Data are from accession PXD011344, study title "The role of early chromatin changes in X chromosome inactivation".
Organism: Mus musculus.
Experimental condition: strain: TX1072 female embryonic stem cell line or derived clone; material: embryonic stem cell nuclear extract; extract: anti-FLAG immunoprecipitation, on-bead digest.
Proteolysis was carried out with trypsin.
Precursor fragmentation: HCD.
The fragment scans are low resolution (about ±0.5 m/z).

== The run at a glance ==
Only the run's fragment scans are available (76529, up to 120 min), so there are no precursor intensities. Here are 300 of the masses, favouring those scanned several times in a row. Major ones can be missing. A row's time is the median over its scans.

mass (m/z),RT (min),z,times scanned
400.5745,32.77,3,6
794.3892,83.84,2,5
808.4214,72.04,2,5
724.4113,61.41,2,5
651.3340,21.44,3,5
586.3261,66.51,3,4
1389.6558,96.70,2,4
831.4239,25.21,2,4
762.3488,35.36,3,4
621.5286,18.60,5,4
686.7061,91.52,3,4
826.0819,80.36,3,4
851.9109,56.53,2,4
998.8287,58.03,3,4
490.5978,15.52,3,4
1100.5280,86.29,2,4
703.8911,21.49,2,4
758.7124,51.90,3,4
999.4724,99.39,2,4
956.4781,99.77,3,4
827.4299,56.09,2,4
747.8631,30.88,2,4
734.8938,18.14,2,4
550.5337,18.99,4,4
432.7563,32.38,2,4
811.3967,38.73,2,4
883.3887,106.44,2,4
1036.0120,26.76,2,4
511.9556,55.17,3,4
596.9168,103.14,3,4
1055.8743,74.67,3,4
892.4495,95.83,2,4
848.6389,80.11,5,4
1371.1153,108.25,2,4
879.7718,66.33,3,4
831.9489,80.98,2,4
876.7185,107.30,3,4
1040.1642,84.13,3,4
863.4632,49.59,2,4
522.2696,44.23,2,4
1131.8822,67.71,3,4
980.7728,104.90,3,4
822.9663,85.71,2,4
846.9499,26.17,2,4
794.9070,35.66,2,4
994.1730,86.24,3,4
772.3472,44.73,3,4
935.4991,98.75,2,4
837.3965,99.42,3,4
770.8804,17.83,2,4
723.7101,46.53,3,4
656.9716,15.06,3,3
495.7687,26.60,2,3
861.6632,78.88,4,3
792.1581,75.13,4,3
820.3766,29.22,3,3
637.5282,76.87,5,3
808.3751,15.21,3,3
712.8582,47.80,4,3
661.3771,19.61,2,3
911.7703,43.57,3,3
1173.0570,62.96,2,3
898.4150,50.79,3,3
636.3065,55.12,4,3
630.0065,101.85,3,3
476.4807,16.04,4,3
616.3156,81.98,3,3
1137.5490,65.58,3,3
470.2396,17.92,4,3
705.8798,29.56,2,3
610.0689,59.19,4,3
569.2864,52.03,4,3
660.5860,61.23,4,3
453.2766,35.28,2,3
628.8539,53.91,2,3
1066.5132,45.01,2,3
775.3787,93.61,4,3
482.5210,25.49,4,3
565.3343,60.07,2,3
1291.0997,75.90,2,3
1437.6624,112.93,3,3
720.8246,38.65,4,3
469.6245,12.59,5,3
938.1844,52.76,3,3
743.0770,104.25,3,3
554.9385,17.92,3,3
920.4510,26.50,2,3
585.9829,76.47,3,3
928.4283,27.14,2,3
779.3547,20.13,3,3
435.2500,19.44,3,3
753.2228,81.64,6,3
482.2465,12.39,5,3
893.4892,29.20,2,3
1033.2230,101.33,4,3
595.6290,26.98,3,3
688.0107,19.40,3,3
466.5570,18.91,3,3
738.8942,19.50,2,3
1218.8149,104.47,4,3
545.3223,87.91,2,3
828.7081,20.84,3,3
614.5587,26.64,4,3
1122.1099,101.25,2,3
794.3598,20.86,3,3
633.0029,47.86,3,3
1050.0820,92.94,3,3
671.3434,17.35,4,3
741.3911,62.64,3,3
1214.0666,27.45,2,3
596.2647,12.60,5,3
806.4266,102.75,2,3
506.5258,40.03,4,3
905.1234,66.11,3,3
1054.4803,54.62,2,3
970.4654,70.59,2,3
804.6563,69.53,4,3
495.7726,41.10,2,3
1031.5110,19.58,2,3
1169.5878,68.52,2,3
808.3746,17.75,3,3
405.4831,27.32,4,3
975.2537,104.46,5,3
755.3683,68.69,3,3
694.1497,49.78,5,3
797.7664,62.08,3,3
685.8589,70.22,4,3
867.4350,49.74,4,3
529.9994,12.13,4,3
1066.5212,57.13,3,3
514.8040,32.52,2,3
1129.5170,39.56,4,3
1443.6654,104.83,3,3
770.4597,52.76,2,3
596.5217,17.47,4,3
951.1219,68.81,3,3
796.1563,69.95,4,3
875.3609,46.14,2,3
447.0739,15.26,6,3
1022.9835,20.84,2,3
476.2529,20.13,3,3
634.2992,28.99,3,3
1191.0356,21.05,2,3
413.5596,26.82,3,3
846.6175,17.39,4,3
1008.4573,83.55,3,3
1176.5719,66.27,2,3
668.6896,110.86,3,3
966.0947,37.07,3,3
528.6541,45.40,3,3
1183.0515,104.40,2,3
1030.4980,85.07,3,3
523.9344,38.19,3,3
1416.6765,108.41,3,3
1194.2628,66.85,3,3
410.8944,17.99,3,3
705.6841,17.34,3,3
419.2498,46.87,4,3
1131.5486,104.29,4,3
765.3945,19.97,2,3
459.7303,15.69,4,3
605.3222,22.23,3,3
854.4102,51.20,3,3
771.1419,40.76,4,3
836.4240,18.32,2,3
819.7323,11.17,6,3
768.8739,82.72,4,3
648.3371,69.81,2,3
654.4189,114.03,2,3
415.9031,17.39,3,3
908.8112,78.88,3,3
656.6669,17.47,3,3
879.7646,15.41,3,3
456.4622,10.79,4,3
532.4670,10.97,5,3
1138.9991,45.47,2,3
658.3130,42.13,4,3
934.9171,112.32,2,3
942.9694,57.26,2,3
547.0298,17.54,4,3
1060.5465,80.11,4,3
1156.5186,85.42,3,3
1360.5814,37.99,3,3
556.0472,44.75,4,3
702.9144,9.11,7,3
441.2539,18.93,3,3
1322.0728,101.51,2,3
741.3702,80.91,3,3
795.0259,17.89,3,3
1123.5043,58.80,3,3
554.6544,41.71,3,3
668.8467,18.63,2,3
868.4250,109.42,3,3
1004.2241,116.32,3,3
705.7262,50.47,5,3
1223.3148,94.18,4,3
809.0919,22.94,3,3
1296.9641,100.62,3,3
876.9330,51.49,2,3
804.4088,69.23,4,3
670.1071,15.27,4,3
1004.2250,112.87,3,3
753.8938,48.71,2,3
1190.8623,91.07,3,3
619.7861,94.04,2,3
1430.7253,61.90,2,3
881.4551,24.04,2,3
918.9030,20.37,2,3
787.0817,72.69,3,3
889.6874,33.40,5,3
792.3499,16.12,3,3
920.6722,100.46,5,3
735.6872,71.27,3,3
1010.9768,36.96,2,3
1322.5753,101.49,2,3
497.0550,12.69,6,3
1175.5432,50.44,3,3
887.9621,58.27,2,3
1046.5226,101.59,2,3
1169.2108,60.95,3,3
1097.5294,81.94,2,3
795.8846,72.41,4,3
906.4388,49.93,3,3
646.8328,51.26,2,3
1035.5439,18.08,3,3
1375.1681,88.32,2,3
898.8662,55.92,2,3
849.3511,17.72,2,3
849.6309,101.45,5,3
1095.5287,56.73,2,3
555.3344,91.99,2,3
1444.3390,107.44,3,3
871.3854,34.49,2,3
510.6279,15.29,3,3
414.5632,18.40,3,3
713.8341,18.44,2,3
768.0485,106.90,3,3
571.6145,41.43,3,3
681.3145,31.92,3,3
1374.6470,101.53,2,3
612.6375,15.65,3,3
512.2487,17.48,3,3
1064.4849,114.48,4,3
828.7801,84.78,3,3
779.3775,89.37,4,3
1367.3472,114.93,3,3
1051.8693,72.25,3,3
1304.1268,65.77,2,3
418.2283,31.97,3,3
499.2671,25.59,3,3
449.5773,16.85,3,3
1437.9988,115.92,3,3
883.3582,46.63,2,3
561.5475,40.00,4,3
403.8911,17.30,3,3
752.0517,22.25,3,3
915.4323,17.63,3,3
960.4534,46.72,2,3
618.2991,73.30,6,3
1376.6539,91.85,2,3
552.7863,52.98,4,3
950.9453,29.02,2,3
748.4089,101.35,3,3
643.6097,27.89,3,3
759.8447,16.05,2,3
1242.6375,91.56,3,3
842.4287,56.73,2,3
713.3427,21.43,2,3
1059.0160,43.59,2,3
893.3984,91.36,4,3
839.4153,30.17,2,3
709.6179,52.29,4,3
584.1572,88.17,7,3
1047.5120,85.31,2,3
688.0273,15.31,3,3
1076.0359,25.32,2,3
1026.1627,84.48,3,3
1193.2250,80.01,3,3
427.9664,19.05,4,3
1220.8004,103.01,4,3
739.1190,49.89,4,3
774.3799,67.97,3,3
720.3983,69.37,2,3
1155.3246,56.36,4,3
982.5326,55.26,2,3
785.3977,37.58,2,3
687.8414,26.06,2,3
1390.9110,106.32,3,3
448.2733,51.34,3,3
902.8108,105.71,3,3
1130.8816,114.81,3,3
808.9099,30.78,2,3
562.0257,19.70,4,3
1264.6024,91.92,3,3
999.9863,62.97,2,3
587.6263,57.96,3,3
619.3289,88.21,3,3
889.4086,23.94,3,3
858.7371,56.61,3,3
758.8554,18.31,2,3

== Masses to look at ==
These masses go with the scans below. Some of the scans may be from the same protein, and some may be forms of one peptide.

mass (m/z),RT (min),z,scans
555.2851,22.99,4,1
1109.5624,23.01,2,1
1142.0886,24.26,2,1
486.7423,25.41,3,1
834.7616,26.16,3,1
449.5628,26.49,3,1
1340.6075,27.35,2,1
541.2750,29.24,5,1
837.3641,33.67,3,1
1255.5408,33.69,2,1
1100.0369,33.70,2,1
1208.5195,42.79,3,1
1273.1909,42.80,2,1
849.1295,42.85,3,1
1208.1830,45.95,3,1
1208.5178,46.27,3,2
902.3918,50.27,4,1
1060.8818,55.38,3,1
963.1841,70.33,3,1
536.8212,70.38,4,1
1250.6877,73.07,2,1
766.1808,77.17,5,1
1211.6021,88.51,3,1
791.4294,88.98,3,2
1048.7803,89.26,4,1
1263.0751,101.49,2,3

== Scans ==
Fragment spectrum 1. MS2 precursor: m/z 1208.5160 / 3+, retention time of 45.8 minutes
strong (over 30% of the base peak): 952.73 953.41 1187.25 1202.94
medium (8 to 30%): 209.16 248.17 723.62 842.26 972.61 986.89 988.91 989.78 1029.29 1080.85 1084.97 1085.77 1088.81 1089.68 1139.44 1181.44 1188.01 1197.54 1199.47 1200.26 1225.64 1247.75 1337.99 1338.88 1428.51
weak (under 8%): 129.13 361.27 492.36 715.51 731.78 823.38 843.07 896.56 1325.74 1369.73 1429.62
Rank 1: HANM[Oxidation]NMNEDGESTPSSPSEEHTATDNIAFMITK as its M+1 isotope (45%) or HANM[Oxidation]NMNEDGESTPSSPSEEHTATDN[Deamidated]IAFMITK (20%) or HANMNM[Oxidation]NEDGESTPSSPSEEHTATDN[Deamidated]IAFMITK (15%)
From: Sickle tail protein (Skt, A2AQ25), if the peptide is right
Matched peaks for the first candidate: 129.13 [y1-H2O] | 209.16 [b2] | 248.17 [y2] | 361.27 [y3] | 492.36 [y4] | 731.78 [y13^2] | 823.38 [y7] | 952.73 [y17^2] | 1080.85 [b20^2] | 1088.81 [y20^2] | 1139.44 [y21^2] | 1325.74 [y12]

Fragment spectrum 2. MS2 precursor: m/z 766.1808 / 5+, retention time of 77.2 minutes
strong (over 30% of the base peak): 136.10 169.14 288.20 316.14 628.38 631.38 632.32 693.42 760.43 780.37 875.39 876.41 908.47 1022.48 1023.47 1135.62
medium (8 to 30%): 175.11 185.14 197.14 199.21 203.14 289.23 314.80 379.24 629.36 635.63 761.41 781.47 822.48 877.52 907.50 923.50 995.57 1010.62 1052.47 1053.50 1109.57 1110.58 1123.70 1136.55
Rank 1: ETASQHEGTEGEEPVVCLDKKPVIIIFDEPMDIR as its M+2 isotope (90%)
From: Sickle tail protein (Skt, A2AQ25)
Matched peaks: 175.11 [y1] | 203.14 [a2] | 288.20 [y2] | 316.14 [y5^2] | 631.38 [y5] | 632.32 [y5+i] | 693.42 [b13^2] | 760.43 [y6] | 761.41 [y6+i] | 822.48 [b23^3 or b8-H2O] | 875.39 [y7] | 876.41 [y7+i] | 907.50 [y15^2] | 923.50 [b9-H2O] | 1022.48 [y8] | 1023.47 [y8+i] | 1052.47 [b10-H2O] | 1109.57 [b11-H2O] | 1110.58 [b11-H2O+i] | 1135.62 [y9] | 1136.55 [y9+i]

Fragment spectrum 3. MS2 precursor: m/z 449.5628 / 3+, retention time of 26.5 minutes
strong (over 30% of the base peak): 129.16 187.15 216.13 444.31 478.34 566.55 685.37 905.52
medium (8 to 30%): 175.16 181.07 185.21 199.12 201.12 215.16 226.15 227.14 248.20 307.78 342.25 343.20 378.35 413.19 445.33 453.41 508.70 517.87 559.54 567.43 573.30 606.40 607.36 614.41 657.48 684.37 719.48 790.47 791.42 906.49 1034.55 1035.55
Rank 1: SQPEDALKTMAR (99%)
From: Sickle tail protein (Skt, A2AQ25)
Matched peaks: 175.16 [y1] | 199.12 [b2-NH3] | 216.13 [b2] | 453.41 [y8^2] | 478.34 [y4] | 517.87 [y9^2] | 566.55 [y10^2] | 606.40 [y5] | 719.48 [y6] | 790.47 [y7] | 905.52 [y8] | 906.49 [y8+i] | 1034.55 [y9] | 1035.55 [y9+i]

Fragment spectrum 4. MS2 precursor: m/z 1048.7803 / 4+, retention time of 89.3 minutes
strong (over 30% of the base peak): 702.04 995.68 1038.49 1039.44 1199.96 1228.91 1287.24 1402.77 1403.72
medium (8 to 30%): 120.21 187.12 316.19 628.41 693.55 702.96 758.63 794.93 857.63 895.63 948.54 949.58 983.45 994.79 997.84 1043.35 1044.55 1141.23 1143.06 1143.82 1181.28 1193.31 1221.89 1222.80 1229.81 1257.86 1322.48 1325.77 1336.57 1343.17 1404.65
Rank 1: VSFSSSGLNSLEGEINKGPNVSGLQ[Deamidated]CAIPDLENQKLNFGK (20%) or VSFSSSGLNSLEGEINKGPNVSGLQCAIPDLENQKLNFGK as its M+1 isotope (15%) or VSFSSSGLNSLEGEINKGPNVSGLQCAIPDLEN[Deamidated]QKLNFGK (10%) or VSFSSSGLNSLEGEINKGPNVSGLQCAIPDLENQ[Deamidated]KLNFGK (10%)
From: Sickle tail protein (Skt, A2AQ25), if the peptide is right
Matched peaks for the first candidate: 120.21 [immonium F] | 187.12 [b2] | 316.19 [b3-H2O] | 702.04 [y12^2] | 758.63 [y13^2] | 948.54 [y8] | 995.68 [y28^3] | 1038.49 [y19^2 or y29^3] | 1044.55 [p-H2O^4] | 1181.28 [y33^3] | 1199.96 [y34^3] | 1221.89 [y23^2] | 1228.91 [y35^3] | 1287.24 [y37^3] | 1343.17 [y25^2] | 1402.77 [y12] | 1403.72 [y12+i]

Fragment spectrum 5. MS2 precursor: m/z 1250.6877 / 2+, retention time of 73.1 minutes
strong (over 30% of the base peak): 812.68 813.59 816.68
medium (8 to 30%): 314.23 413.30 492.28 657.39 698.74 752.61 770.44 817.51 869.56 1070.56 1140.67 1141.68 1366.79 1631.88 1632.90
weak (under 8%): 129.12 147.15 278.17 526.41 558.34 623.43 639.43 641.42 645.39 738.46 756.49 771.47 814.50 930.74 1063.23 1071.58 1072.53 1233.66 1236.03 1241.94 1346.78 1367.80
Rank 1: SLLVLDEVPPAPEPPTSISPASRK (99%)
From: Sickle tail protein (Skt, A2AQ25)
Matched peaks: 129.12 [y1-H2O] | 147.15 [y1] | 314.23 [b3] | 413.30 [b4] | 526.41 [b5] | 558.34 [y5] | 623.43 [b6-H2O] | 641.42 [b6] | 645.39 [y6] | 752.61 [b7-H2O] | 770.44 [b7] | 771.47 [b7+i] | 816.68 [y16^2] | 869.56 [b8] | 930.74 [y18^2] | 1140.67 [y11] | 1141.68 [y11+i] | 1241.94 [p-H2O^2] | 1366.79 [y13] | 1367.80 [y13+i] | 1631.88 [y16] | 1632.90 [y16+i]

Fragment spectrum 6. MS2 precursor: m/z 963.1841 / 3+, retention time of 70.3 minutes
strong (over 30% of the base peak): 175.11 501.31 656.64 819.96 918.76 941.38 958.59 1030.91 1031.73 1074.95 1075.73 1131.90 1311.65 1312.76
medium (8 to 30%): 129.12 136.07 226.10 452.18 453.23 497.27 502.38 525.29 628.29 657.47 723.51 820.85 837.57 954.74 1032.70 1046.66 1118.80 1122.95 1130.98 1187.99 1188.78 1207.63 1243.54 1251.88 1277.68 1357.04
Rank 1: ANSLQLLSPQPGEQLPPEMTVARPSVK (90%)
From: Cyclin-dependent kinase-like 5 (Cdkl5, Q3UTQ8)
Matched peaks: 129.12 [y1-H2O] | 497.27 [b5-NH3] | 656.64 [y12^2] | 723.51 [b14-H2O^2 or b7-NH3] | 837.57 [b16^2] | 918.76 [y17^2] | 941.38 [b18-H2O^2] | 1030.91 [y19^2] | 1074.95 [y20^2] | 1130.98 [y21^2] | 1187.99 [y22^2] | 1188.78 [b12-H2O] | 1251.88 [y23^2] | 1311.65 [y12] | 1312.76 [y12+i]

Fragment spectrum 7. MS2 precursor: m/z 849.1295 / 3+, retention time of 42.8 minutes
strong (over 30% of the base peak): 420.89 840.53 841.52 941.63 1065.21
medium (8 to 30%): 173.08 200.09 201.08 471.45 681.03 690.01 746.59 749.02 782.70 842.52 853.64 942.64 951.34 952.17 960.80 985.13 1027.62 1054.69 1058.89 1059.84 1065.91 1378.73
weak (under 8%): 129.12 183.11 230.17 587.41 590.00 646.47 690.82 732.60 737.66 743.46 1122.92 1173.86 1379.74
Rank 1: AETQSQPHVLSAELLTPGVQGVRK (99%)
From: Sickle tail protein (Skt, A2AQ25)
Matched peaks: 129.12 [y1-H2O] | 173.08 [a2] | 183.11 [b2-H2O] | 201.08 [b2] | 230.17 [y4^2] | 420.89 [y8^2] | 471.45 [y9^2] | 587.41 [y5] | 590.00 [b11^2] | 681.03 [b13-H2O^2] | 690.01 [b13^2] | 737.66 [b14-H2O^2] | 743.46 [y7] | 746.59 [b14^2] | 749.02 [y21^3] | 782.70 [y22^3] | 840.53 [y8] | 841.52 [y8+i] | 853.64 [b16^2] | 941.63 [y9] | 942.64 [y9+i] | 951.34 [y18^2] | 1054.69 [y10] | 1058.89 [y20^2] | 1122.92 [y21^2] | 1378.73 [b13] | 1379.74 [b13+i]

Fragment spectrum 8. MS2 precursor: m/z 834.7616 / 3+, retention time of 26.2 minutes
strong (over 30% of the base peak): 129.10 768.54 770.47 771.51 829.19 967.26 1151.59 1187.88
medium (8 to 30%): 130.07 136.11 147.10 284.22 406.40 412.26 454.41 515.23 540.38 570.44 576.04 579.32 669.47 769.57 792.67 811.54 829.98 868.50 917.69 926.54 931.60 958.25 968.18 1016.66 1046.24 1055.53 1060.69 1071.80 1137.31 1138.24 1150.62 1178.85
Rank 1: KTLQVVVYEEEEEDGTLKQHK (99%)
From: Sickle tail protein (Skt, A2AQ25)
Matched peaks: 129.10 [y1-H2O] | 136.11 [immonium Y] | 147.10 [y1] | 284.22 [y2] | 406.40 [y7^2] | 412.26 [y3] | 540.38 [y4] | 570.44 [b5] | 579.32 [y14^3] | 669.47 [b6] | 768.54 [b7] | 769.57 [b7+i] | 811.54 [y7] | 829.19 [p-H2O^3] | 917.69 [y15^2] | 926.54 [y8] | 931.60 [b8] | 967.26 [y16^2] | 1016.66 [y17^2] | 1046.24 [b18^2] | 1055.53 [y9] | 1060.69 [b9] | 1071.80 [y18-H2O^2] | 1137.31 [y19^2] | 1178.85 [b20^2 or y20-H2O^2] | 1187.88 [y20^2]

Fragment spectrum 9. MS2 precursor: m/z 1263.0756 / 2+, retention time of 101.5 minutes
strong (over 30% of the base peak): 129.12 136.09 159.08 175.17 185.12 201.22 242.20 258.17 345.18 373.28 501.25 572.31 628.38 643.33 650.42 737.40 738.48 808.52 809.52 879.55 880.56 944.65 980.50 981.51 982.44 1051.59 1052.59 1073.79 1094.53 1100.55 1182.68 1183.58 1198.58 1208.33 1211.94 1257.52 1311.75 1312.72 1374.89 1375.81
Rank 1: no reliable match

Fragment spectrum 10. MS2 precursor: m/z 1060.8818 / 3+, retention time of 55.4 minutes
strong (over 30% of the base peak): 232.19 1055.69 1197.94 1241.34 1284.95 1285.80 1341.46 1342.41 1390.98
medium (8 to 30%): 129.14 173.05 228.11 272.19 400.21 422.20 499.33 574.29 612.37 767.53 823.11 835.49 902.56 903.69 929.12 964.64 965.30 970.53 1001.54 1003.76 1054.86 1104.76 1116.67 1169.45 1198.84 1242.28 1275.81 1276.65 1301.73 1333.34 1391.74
Rank 1: TAVQVLSSGEVHDIVSQKGQDVQTVNIDGR as its M+1 isotope (90%)
From: Sickle tail protein (Skt, A2AQ25)
Matched peaks: 173.05 [b2] | 232.19 [y2] | 272.19 [b3] | 400.21 [b4] | 499.33 [b5] | 574.29 [y5] | 612.37 [b6] | 823.11 [y15^2] | 902.56 [y8] | 929.12 [y17^2] | 970.53 [y27^3] | 1001.54 [y9] | 1104.76 [y20^2] | 1116.67 [y10] | 1169.45 [y21^2] | 1197.94 [y22^2] | 1241.34 [y23^2] | 1275.81 [y24-H2O^2] | 1284.95 [y24^2] | 1301.73 [y12] | 1341.46 [y25^2] | 1390.98 [y26^2]

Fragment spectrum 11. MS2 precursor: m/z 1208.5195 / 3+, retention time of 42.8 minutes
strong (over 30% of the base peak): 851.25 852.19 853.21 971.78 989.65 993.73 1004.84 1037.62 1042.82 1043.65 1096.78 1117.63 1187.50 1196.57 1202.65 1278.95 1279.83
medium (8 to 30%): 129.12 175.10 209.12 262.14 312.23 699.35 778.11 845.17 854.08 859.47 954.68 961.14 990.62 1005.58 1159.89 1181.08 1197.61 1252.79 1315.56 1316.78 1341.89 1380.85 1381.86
Rank 1: HANMNMNEDGESTPSSPSEEHTATDNIAFM[Oxidation]ITK as its M+1 isotope (40%)
From: Sickle tail protein (Skt, A2AQ25), if the peptide is right
Matched peaks: 129.12 [y1-H2O] | 209.12 [b2] | 699.35 [b6] | 852.19 [b16^2] | 961.14 [y17^2] | 1004.84 [y18^2] | 1096.78 [y20^2] | 1159.89 [b32^3]

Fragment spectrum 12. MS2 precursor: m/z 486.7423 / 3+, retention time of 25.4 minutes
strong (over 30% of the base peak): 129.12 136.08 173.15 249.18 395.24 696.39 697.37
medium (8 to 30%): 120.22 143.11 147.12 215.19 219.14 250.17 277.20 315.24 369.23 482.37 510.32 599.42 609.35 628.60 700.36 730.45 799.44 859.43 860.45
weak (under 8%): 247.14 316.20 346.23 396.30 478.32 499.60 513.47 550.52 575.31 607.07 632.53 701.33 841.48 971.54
Rank 1: unidentified

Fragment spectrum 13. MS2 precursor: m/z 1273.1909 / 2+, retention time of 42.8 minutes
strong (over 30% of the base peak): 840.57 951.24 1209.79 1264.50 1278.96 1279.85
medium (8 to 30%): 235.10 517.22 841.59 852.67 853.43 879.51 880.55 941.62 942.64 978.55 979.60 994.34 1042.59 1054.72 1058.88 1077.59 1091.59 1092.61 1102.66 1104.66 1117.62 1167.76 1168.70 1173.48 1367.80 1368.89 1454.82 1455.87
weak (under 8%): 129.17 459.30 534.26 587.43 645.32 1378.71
Same neutral mass as scan 7, in a different charge state and at about the same time. Shared peaks include that scan's b13, b16^2, y5, y8, y9, y10, y18^2 and y20^2.
Rank 1: AETQSQPHVLSAELLTPGVQGVRK (99%)
From: Sickle tail protein (Skt, A2AQ25)
Matched peaks: 129.17 [y1-H2O] | 459.30 [y4] | 517.22 [b5] | 587.43 [y5] | 645.32 [b6] | 840.57 [y8] | 841.59 [y8+i] | 853.43 [b16^2] | 879.51 [b8] | 880.55 [b8+i] | 941.62 [y9] | 942.64 [y9+i] | 951.24 [y18^2] | 978.55 [b9] | 979.60 [b9+i] | 1054.72 [y10] | 1058.88 [y20^2] | 1091.59 [b10] | 1092.61 [b10+i] | 1167.76 [y11] | 1173.48 [y22^2] | 1264.50 [p-H2O^2] | 1367.80 [y13] | 1368.89 [y13+i] | 1378.71 [b13] | 1454.82 [y14] | 1455.87 [y14+i]

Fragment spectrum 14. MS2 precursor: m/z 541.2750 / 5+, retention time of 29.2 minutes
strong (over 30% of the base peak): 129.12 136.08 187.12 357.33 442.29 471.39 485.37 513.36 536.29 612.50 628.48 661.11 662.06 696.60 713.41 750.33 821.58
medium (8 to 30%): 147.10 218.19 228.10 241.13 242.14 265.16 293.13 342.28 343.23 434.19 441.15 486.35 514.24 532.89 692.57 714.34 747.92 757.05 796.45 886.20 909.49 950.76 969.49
Rank 1: TLQVVVYEEEEEDGTLKQHKEAK (90%)
From: Sickle tail protein (Skt, A2AQ25)
Matched peaks: 129.12 [y1-H2O] | 136.08 [immonium Y] | 147.10 [y1] | 187.12 [a2] | 218.19 [y2] | 343.23 [b3] | 442.29 [b4] | 612.50 [y5] | 692.57 [y12^2] | 747.92 [y13-H2O^2] | 757.05 [y13^2] | 821.58 [y14^2] | 886.20 [y15^2] | 950.76 [y16^2]

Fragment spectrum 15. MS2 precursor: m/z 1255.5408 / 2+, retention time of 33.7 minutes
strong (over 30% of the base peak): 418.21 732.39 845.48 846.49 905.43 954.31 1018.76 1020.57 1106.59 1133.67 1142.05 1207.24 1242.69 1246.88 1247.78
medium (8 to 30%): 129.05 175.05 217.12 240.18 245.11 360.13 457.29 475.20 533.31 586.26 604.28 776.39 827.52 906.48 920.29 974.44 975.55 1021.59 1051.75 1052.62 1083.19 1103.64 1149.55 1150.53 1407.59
Rank 1: MLTEEKIEEEEEDENEDSGVR (99%)
From: Sickle tail protein (Skt, A2AQ25)
Matched peaks: 175.05 [y1] | 217.12 [a2] | 245.11 [b2] | 418.21 [y4] | 457.29 [b4-H2O] | 475.20 [b4] | 533.31 [y5] | 586.26 [b5-H2O] | 604.28 [b5] | 732.39 [b6] | 776.39 [y7] | 827.52 [b7-H2O] | 845.48 [b7] | 846.49 [b7+i] | 905.43 [y8] | 906.48 [y8+i] | 954.31 [y16^2] | 974.44 [b8] | 975.55 [b8+i] | 1018.76 [y17^2] | 1020.57 [y9] | 1021.59 [y9+i] | 1083.19 [y18^2] | 1103.64 [b9] | 1133.67 [y19^2] | 1149.55 [y10] | 1150.53 [y10+i] | 1246.88 [p-H2O^2] | 1407.59 [y12]

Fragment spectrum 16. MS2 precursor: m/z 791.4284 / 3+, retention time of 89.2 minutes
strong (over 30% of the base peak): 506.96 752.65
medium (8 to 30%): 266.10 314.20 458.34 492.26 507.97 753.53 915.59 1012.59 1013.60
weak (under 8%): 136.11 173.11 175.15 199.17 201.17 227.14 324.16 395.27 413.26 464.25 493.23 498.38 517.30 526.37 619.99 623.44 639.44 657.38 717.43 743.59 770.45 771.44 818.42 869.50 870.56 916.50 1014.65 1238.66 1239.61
Against scan 5, the neutral mass is about 128.10 Da lighter. The peaks in common include that scan's b3, b5, b7 and b8. Moved by the same mass, divided by the ion's charge: scan 5's y6 to 517.30 (y5 here), y11 to 1012.59 (y10 here), y13 to 1238.66 (y12 here), y16^2 to 752.65 (y15^2 here).
Rank 1: SLLVLDEVPPAPEPPTSISPASR (99%)
From: Sickle tail protein (Skt, A2AQ25)
Matched peaks: 173.11 [a2] | 175.15 [y1] | 201.17 [b2] | 314.20 [b3] | 395.27 [b4-H2O] | 458.34 [y9^2] | 498.38 [a5] | 506.96 [y10^2] | 517.30 [y5] | 526.37 [b5] | 619.99 [y12^2] | 623.44 [b6-H2O] | 717.43 [y7] | 743.59 [y15-H2O^2] | 752.65 [y15^2] | 770.45 [b7] | 818.42 [y8] | 869.50 [b8] | 870.56 [b8+i] | 915.59 [y9] | 916.50 [y9+i] | 1012.59 [y10] | 1013.60 [y10+i] | 1238.66 [y12] | 1239.61 [y12+i]

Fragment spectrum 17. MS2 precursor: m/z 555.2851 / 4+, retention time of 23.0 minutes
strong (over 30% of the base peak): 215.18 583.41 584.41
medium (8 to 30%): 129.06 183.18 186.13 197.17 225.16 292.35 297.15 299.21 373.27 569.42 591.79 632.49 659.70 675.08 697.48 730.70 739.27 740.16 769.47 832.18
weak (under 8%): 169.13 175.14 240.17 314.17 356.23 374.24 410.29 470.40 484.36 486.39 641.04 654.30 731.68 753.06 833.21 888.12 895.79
Rank 1: EIGQQGQENADKSHIPLPTR (99%)
From: Sickle tail protein (Skt, A2AQ25)
Matched peaks: 175.14 [y1] | 215.18 [a2] | 225.16 [b2-H2O] | 292.35 [y5^2] | 356.23 [y3-NH3] | 373.27 [y3] | 374.24 [y3+i] | 410.29 [b4-H2O] | 486.39 [y4] | 583.41 [y5] | 584.41 [y5+i] | 659.70 [y18^3] | 675.08 [y12^2] | 697.48 [y19^3] | 739.27 [y13^2] | 753.06 [b14-H2O^2] | 832.18 [y15^2]

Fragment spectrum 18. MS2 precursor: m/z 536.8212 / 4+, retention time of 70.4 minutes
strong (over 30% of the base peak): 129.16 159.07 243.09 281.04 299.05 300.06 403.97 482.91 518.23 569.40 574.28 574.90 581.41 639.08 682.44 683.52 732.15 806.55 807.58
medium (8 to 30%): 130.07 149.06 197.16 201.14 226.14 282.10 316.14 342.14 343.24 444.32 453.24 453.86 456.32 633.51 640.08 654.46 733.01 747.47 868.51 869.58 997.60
Rank 1: KVDLIIWEIEVPKHLVGR (99%)
From: A-kinase anchor protein 1, mitochondrial (Akap1, O08715)
Matched peaks: 159.07 [immonium W] | 403.97 [y7^2] | 444.32 [y4] | 453.24 [y8^2] | 456.32 [b4] | 518.23 [y9^2] | 569.40 [b5] | 574.28 [y10^2] | 581.41 [y5] | 639.08 [y11^2] | 654.46 [a6] | 682.44 [b6] | 732.15 [y12^2] | 806.55 [y7] | 807.58 [y7+i] | 868.51 [b7] | 997.60 [b8]

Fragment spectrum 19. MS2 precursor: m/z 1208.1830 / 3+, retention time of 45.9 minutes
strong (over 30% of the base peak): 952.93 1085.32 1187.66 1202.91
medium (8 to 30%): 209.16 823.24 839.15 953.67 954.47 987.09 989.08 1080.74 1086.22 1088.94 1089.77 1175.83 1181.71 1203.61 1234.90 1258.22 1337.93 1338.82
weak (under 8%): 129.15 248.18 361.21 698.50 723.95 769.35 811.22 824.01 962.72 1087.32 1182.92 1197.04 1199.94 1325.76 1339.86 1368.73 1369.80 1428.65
Rank 1: HANM[Oxidation]NMNEDGESTPSSPSEEHTATDNIAFMITK (45%) or HANMNM[Oxidation]NEDGESTPSSPSEEHTATDNIAFMITK (40%)
These differ only in where the modification sits.
From: Sickle tail protein (Skt, A2AQ25)
Matched peaks for the first candidate: 129.15 [y1-H2O] | 209.16 [b2] | 248.18 [y2] | 361.21 [y3] | 811.22 [b7-H2O] | 823.24 [y7] | 952.93 [y17^2] | 1080.74 [b20^2] | 1088.94 [y20^2] | 1199.94 [b22^2] | 1325.76 [y12]

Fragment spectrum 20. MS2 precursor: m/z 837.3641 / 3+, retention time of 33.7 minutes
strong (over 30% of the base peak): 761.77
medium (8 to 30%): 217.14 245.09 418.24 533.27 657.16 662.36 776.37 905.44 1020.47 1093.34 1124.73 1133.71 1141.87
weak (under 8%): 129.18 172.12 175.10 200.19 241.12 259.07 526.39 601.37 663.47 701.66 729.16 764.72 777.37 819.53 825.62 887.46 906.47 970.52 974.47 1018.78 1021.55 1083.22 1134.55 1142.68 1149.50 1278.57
Same neutral mass as scan 15, at another charge and at about the same time. Recurring here: scan 15's y4, y5, y7, y8, y9, y10, y18^2 and y19^2.
Rank 1: MLTEEKIEEEEEDENEDSGVR (99%)
From: Sickle tail protein (Skt, A2AQ25)
Matched peaks: 175.10 [y1] | 217.14 [a2] | 245.09 [b2] | 418.24 [y4] | 533.27 [y5] | 662.36 [y6] | 663.47 [y6+i] | 776.37 [y7] | 777.37 [y7+i] | 887.46 [y8-H2O] | 905.44 [y8] | 906.47 [y8+i] | 974.47 [b8] | 1020.47 [y9] | 1021.55 [y9+i] | 1083.22 [y18^2] | 1124.73 [y19-H2O^2] | 1133.71 [y19^2] | 1149.50 [y10] | 1278.57 [y11]

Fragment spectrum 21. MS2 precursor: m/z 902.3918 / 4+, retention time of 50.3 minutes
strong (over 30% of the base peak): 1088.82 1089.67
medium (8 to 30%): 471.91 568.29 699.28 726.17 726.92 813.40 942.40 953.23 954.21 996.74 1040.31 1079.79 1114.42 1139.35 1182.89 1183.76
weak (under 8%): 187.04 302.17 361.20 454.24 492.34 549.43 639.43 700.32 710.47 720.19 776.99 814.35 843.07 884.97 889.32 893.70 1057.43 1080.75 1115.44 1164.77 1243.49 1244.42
Rank 1: HANMNMNEDGESTPSSPSEEHTATDNIAFMITK (99%)
From: Sickle tail protein (Skt, A2AQ25)
Matched peaks: 361.20 [y3] | 454.24 [b4] | 471.91 [b8^2] | 492.34 [y4] | 568.29 [b5] | 639.43 [y5] | 699.28 [b6] | 700.32 [b6+i] | 710.47 [y6] | 726.17 [y20^3] | 813.40 [b7] | 814.35 [b7+i] | 843.07 [b16-H2O^2] | 889.32 [y25^3] | 942.40 [b8] | 953.23 [y17^2] | 996.74 [y18^2] | 1040.31 [y19^2 or b9-NH3] | 1057.43 [b9] | 1079.79 [y20-H2O^2] | 1088.82 [y20^2] | 1114.42 [b10] | 1115.44 [b10+i] | 1139.35 [y21^2] | 1182.89 [y22^2] | 1243.49 [b11] | 1244.42 [b11+i]

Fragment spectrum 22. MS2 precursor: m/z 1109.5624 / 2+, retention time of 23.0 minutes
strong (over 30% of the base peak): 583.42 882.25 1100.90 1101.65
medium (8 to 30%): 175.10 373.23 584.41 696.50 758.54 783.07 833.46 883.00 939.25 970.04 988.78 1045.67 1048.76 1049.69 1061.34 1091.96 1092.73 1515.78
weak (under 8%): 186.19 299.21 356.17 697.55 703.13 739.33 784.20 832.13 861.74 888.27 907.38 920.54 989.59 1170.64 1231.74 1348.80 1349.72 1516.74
Same neutral mass as scan 17, in a different charge state and at about the same time. The peaks in common include that scan's y1, y3, y5, y13^2 and y15^2.
Rank 1: EIGQQGQENADKSHIPLPTR (99%)
From: Sickle tail protein (Skt, A2AQ25)
Matched peaks: 175.10 [y1] | 356.17 [y3-NH3] | 373.23 [y3] | 583.42 [y5] | 584.41 [y5+i] | 696.50 [y6] | 697.55 [y6+i] | 739.33 [y13^2] | 832.13 [y15^2] | 833.46 [y7] | 920.54 [y8] | 988.78 [y18^2] | 1048.76 [y9] | 1049.69 [y9+i] | 1100.90 [p-H2O^2] | 1170.64 [b11] | 1348.80 [y12] | 1349.72 [y12+i]

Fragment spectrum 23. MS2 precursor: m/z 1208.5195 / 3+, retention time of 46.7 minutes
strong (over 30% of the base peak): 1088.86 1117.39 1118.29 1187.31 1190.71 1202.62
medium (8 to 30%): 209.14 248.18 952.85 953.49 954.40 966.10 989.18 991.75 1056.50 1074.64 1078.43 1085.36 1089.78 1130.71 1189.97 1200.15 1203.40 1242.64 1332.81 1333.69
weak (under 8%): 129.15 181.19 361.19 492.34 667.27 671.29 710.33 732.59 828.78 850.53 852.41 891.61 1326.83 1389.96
Rank 1: HANM[Oxidation]NMNEDGESTPSSPSEEHTATDNIAFMITK as its M+1 isotope (55%) or HANMNM[Oxidation]NEDGESTPSSPSEEHTATDN[Deamidated]IAFMITK (15%) or HANM[Oxidation]NMNEDGESTPSSPSEEHTATDN[Deamidated]IAFMITK (10%)
From: Sickle tail protein (Skt, A2AQ25), if the peptide is right
Matched peaks for the first candidate: 129.15 [y1-H2O] | 209.14 [b2] | 248.18 [y2] | 361.19 [y3] | 492.34 [y4] | 710.33 [y6] | 952.85 [y17^2] | 966.10 [b27-H2O^3 or b27-NH3^3] | 1056.50 [b9-NH3] | 1088.86 [y20^2] | 1200.15 [b22^2] | 1202.62 [p-H2O^3]

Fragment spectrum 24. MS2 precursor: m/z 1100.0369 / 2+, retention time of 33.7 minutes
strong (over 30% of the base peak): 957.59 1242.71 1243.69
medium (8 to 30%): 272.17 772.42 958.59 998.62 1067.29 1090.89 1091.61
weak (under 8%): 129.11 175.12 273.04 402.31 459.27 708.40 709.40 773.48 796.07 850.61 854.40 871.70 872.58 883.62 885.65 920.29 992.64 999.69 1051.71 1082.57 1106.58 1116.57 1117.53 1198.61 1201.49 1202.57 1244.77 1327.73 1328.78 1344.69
Rank 1: SKTEFDFNIDTKPSEGPGTK as its M+1 isotope (85%)
From: Cyclin-dependent kinase-like 5 (Cdkl5, Q3UTQ8)
Matched peaks: 129.11 [y1-H2O] | 402.31 [y4] | 459.27 [y5] | 708.40 [b6] | 772.42 [y8] | 773.48 [y8+i] | 883.62 [y9-NH3] | 1082.57 [b9] | 1090.89 [p-H2O^2] | 1116.57 [y11] | 1117.53 [y11+i]

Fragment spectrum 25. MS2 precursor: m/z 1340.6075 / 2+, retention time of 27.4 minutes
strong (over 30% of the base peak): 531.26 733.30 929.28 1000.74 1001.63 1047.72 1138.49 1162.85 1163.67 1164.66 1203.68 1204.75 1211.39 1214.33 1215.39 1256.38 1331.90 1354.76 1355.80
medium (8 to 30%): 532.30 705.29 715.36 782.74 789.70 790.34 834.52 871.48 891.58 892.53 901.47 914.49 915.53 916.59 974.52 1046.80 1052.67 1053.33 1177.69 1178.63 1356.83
Rank 1: GKEESCVPASQETSLGQDTSDPASTR (60%)
From: A-kinase anchor protein 1, mitochondrial (Akap1, O08715), if the peptide is right
Matched peaks: 531.26 [y5 or b5] | 705.29 [a7] | 715.36 [y7-H2O or b7-H2O] | 733.30 [y7 or b7] | 782.74 [y15^2] | 834.52 [y8] | 901.47 [b9] | 974.52 [y19^2 or b19^2] | 1331.90 [p-H2O^2]

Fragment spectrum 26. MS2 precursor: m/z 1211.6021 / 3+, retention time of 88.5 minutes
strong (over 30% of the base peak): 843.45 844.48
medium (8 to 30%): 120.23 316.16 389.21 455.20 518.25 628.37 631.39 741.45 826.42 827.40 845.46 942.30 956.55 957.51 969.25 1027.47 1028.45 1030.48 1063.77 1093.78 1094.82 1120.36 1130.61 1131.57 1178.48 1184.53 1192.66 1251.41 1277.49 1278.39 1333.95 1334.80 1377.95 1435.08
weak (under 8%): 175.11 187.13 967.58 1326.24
Rank 1: VSFSSSGLNSLEGEINKGPNVSGLQCAIPDLENQK as its M+1 isotope (25%) or VSFSSSGLNSLEGEINKGPN[Deamidated]VSGLQCAIPDLENQK (25%) or VSFSSSGLNSLEGEINKGPNVSGLQ[Deamidated]CAIPDLENQK (15%) or VSFSSSGLNSLEGEIN[Deamidated]KGPNVSGLQCAIPDLENQK (15%)
From: Sickle tail protein (Skt, A2AQ25)
Matched peaks for the first candidate: 120.23 [immonium F] | 187.13 [b2] | 316.16 [b3-H2O or y5^2] | 389.21 [y3] | 518.25 [y4] | 631.39 [y5] | 826.42 [y7-NH3] | 843.45 [y7] | 844.48 [y7+i] | 942.30 [y18^2] | 956.55 [y8] | 1027.47 [y9] | 1093.78 [b22-H2O^2] | 1130.61 [y10] | 1131.57 [y10+i] | 1178.48 [y34^3 or b24-H2O^2] | 1184.53 [y22^2] | 1277.49 [y24^2] | 1333.95 [y25^2]

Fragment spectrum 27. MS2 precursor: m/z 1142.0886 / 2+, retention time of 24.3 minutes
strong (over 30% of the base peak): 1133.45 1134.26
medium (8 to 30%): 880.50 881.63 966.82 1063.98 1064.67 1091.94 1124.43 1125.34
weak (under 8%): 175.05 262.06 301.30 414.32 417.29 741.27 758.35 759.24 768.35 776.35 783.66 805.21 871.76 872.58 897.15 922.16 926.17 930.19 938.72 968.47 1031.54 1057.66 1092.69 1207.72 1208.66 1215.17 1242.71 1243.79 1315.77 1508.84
Rank 1: RQEQLSPEGTLPASRTDEIR (90%)
From: Sickle tail protein (Skt, A2AQ25)
Matched peaks: 175.05 [y1] | 414.32 [b3] | 417.29 [y3] | 871.76 [y16^2] | 968.47 [b8] | 1063.98 [y19^2] | 1133.45 [p-H2O^2] | 1315.77 [y12]

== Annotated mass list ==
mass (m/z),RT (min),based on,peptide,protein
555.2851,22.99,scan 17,EIGQQGQENADKSHIPLPTR,Skt
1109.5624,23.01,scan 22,EIGQQGQENADKSHIPLPTR,Skt
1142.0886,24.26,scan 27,RQEQLSPEGTLPASRTDEIR,Skt
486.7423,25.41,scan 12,unknown,-
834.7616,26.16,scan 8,KTLQVVVYEEEEEDGTLKQHK,Skt
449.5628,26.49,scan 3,SQPEDALKTMAR,Skt
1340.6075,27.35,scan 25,GKEESCVPASQETSLGQDTSDPASTR (uncertain),"Akap1, if the peptide is right"
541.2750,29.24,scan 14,TLQVVVYEEEEEDGTLKQHKEAK,Skt
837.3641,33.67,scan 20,MLTEEKIEEEEEDENEDSGVR,Skt
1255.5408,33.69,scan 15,MLTEEKIEEEEEDENEDSGVR,Skt
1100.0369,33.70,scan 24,SKTEFDFNIDTKPSEGPGTK as its M+1 isotope,Cdkl5
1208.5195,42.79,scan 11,HANMNMNEDGESTPSSPSEEHTATDNIAFM[Oxidation]ITK as its M+1 isotope (only a guess),"Skt, if the peptide is right"
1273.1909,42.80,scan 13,AETQSQPHVLSAELLTPGVQGVRK,Skt
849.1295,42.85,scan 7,AETQSQPHVLSAELLTPGVQGVRK,Skt
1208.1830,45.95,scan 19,HANM[Oxidation]NMNEDGESTPSSPSEEHTATDNIAFMITK (site uncertain),Skt
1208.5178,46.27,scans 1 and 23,HANM[Oxidation]NMNEDGESTPSSPSEEHTATDNIAFMITK as its M+1 isotope (uncertain),"Skt, if the peptide is right"
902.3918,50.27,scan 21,HANMNMNEDGESTPSSPSEEHTATDNIAFMITK,Skt
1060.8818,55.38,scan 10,TAVQVLSSGEVHDIVSQKGQDVQTVNIDGR as its M+1 isotope,Skt
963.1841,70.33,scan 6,ANSLQLLSPQPGEQLPPEMTVARPSVK,Cdkl5
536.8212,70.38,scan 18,KVDLIIWEIEVPKHLVGR,Akap1
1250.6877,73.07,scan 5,SLLVLDEVPPAPEPPTSISPASRK,Skt
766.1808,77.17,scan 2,ETASQHEGTEGEEPVVCLDKKPVIIIFDEPMDIR as its M+2 isotope,Skt
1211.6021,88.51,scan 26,VSFSSSGLNSLEGEINKGPNVSGLQCAIPDLENQK as its M+1 isotope (modification uncertain),Skt
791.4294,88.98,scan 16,SLLVLDEVPPAPEPPTSISPASR,Skt
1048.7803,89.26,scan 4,VSFSSSGLNSLEGEINKGPNVSGLQ[Deamidated]CAIPDLENQKLNFGK (only a guess),"Skt, if the peptide is right"
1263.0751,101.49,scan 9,unknown,-

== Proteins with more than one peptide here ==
- Scans 2, 3, 5, 7, 8, 10, 13, 14, 15, 16, 17, 19, 20, 21, 22, 26 and 27: 13 peptides of Sickle tail protein (Skt, A2AQ25). These scans cover residues 1268-1302, 1310-1329, 1362-1424, 1426-1459, 1479-1499, 1520-1543, 1600-1623, 1630-1661 and 1716-1739 of its 1946 residues. Scans 1, 4, 11 and 23 may belong here too.
- Scans 6 and 24: 2 peptides of Cyclin-dependent kinase-like 5 (Cdkl5, Q3UTQ8). These scans cover residues 413-432 and 639-665 of its 938 residues.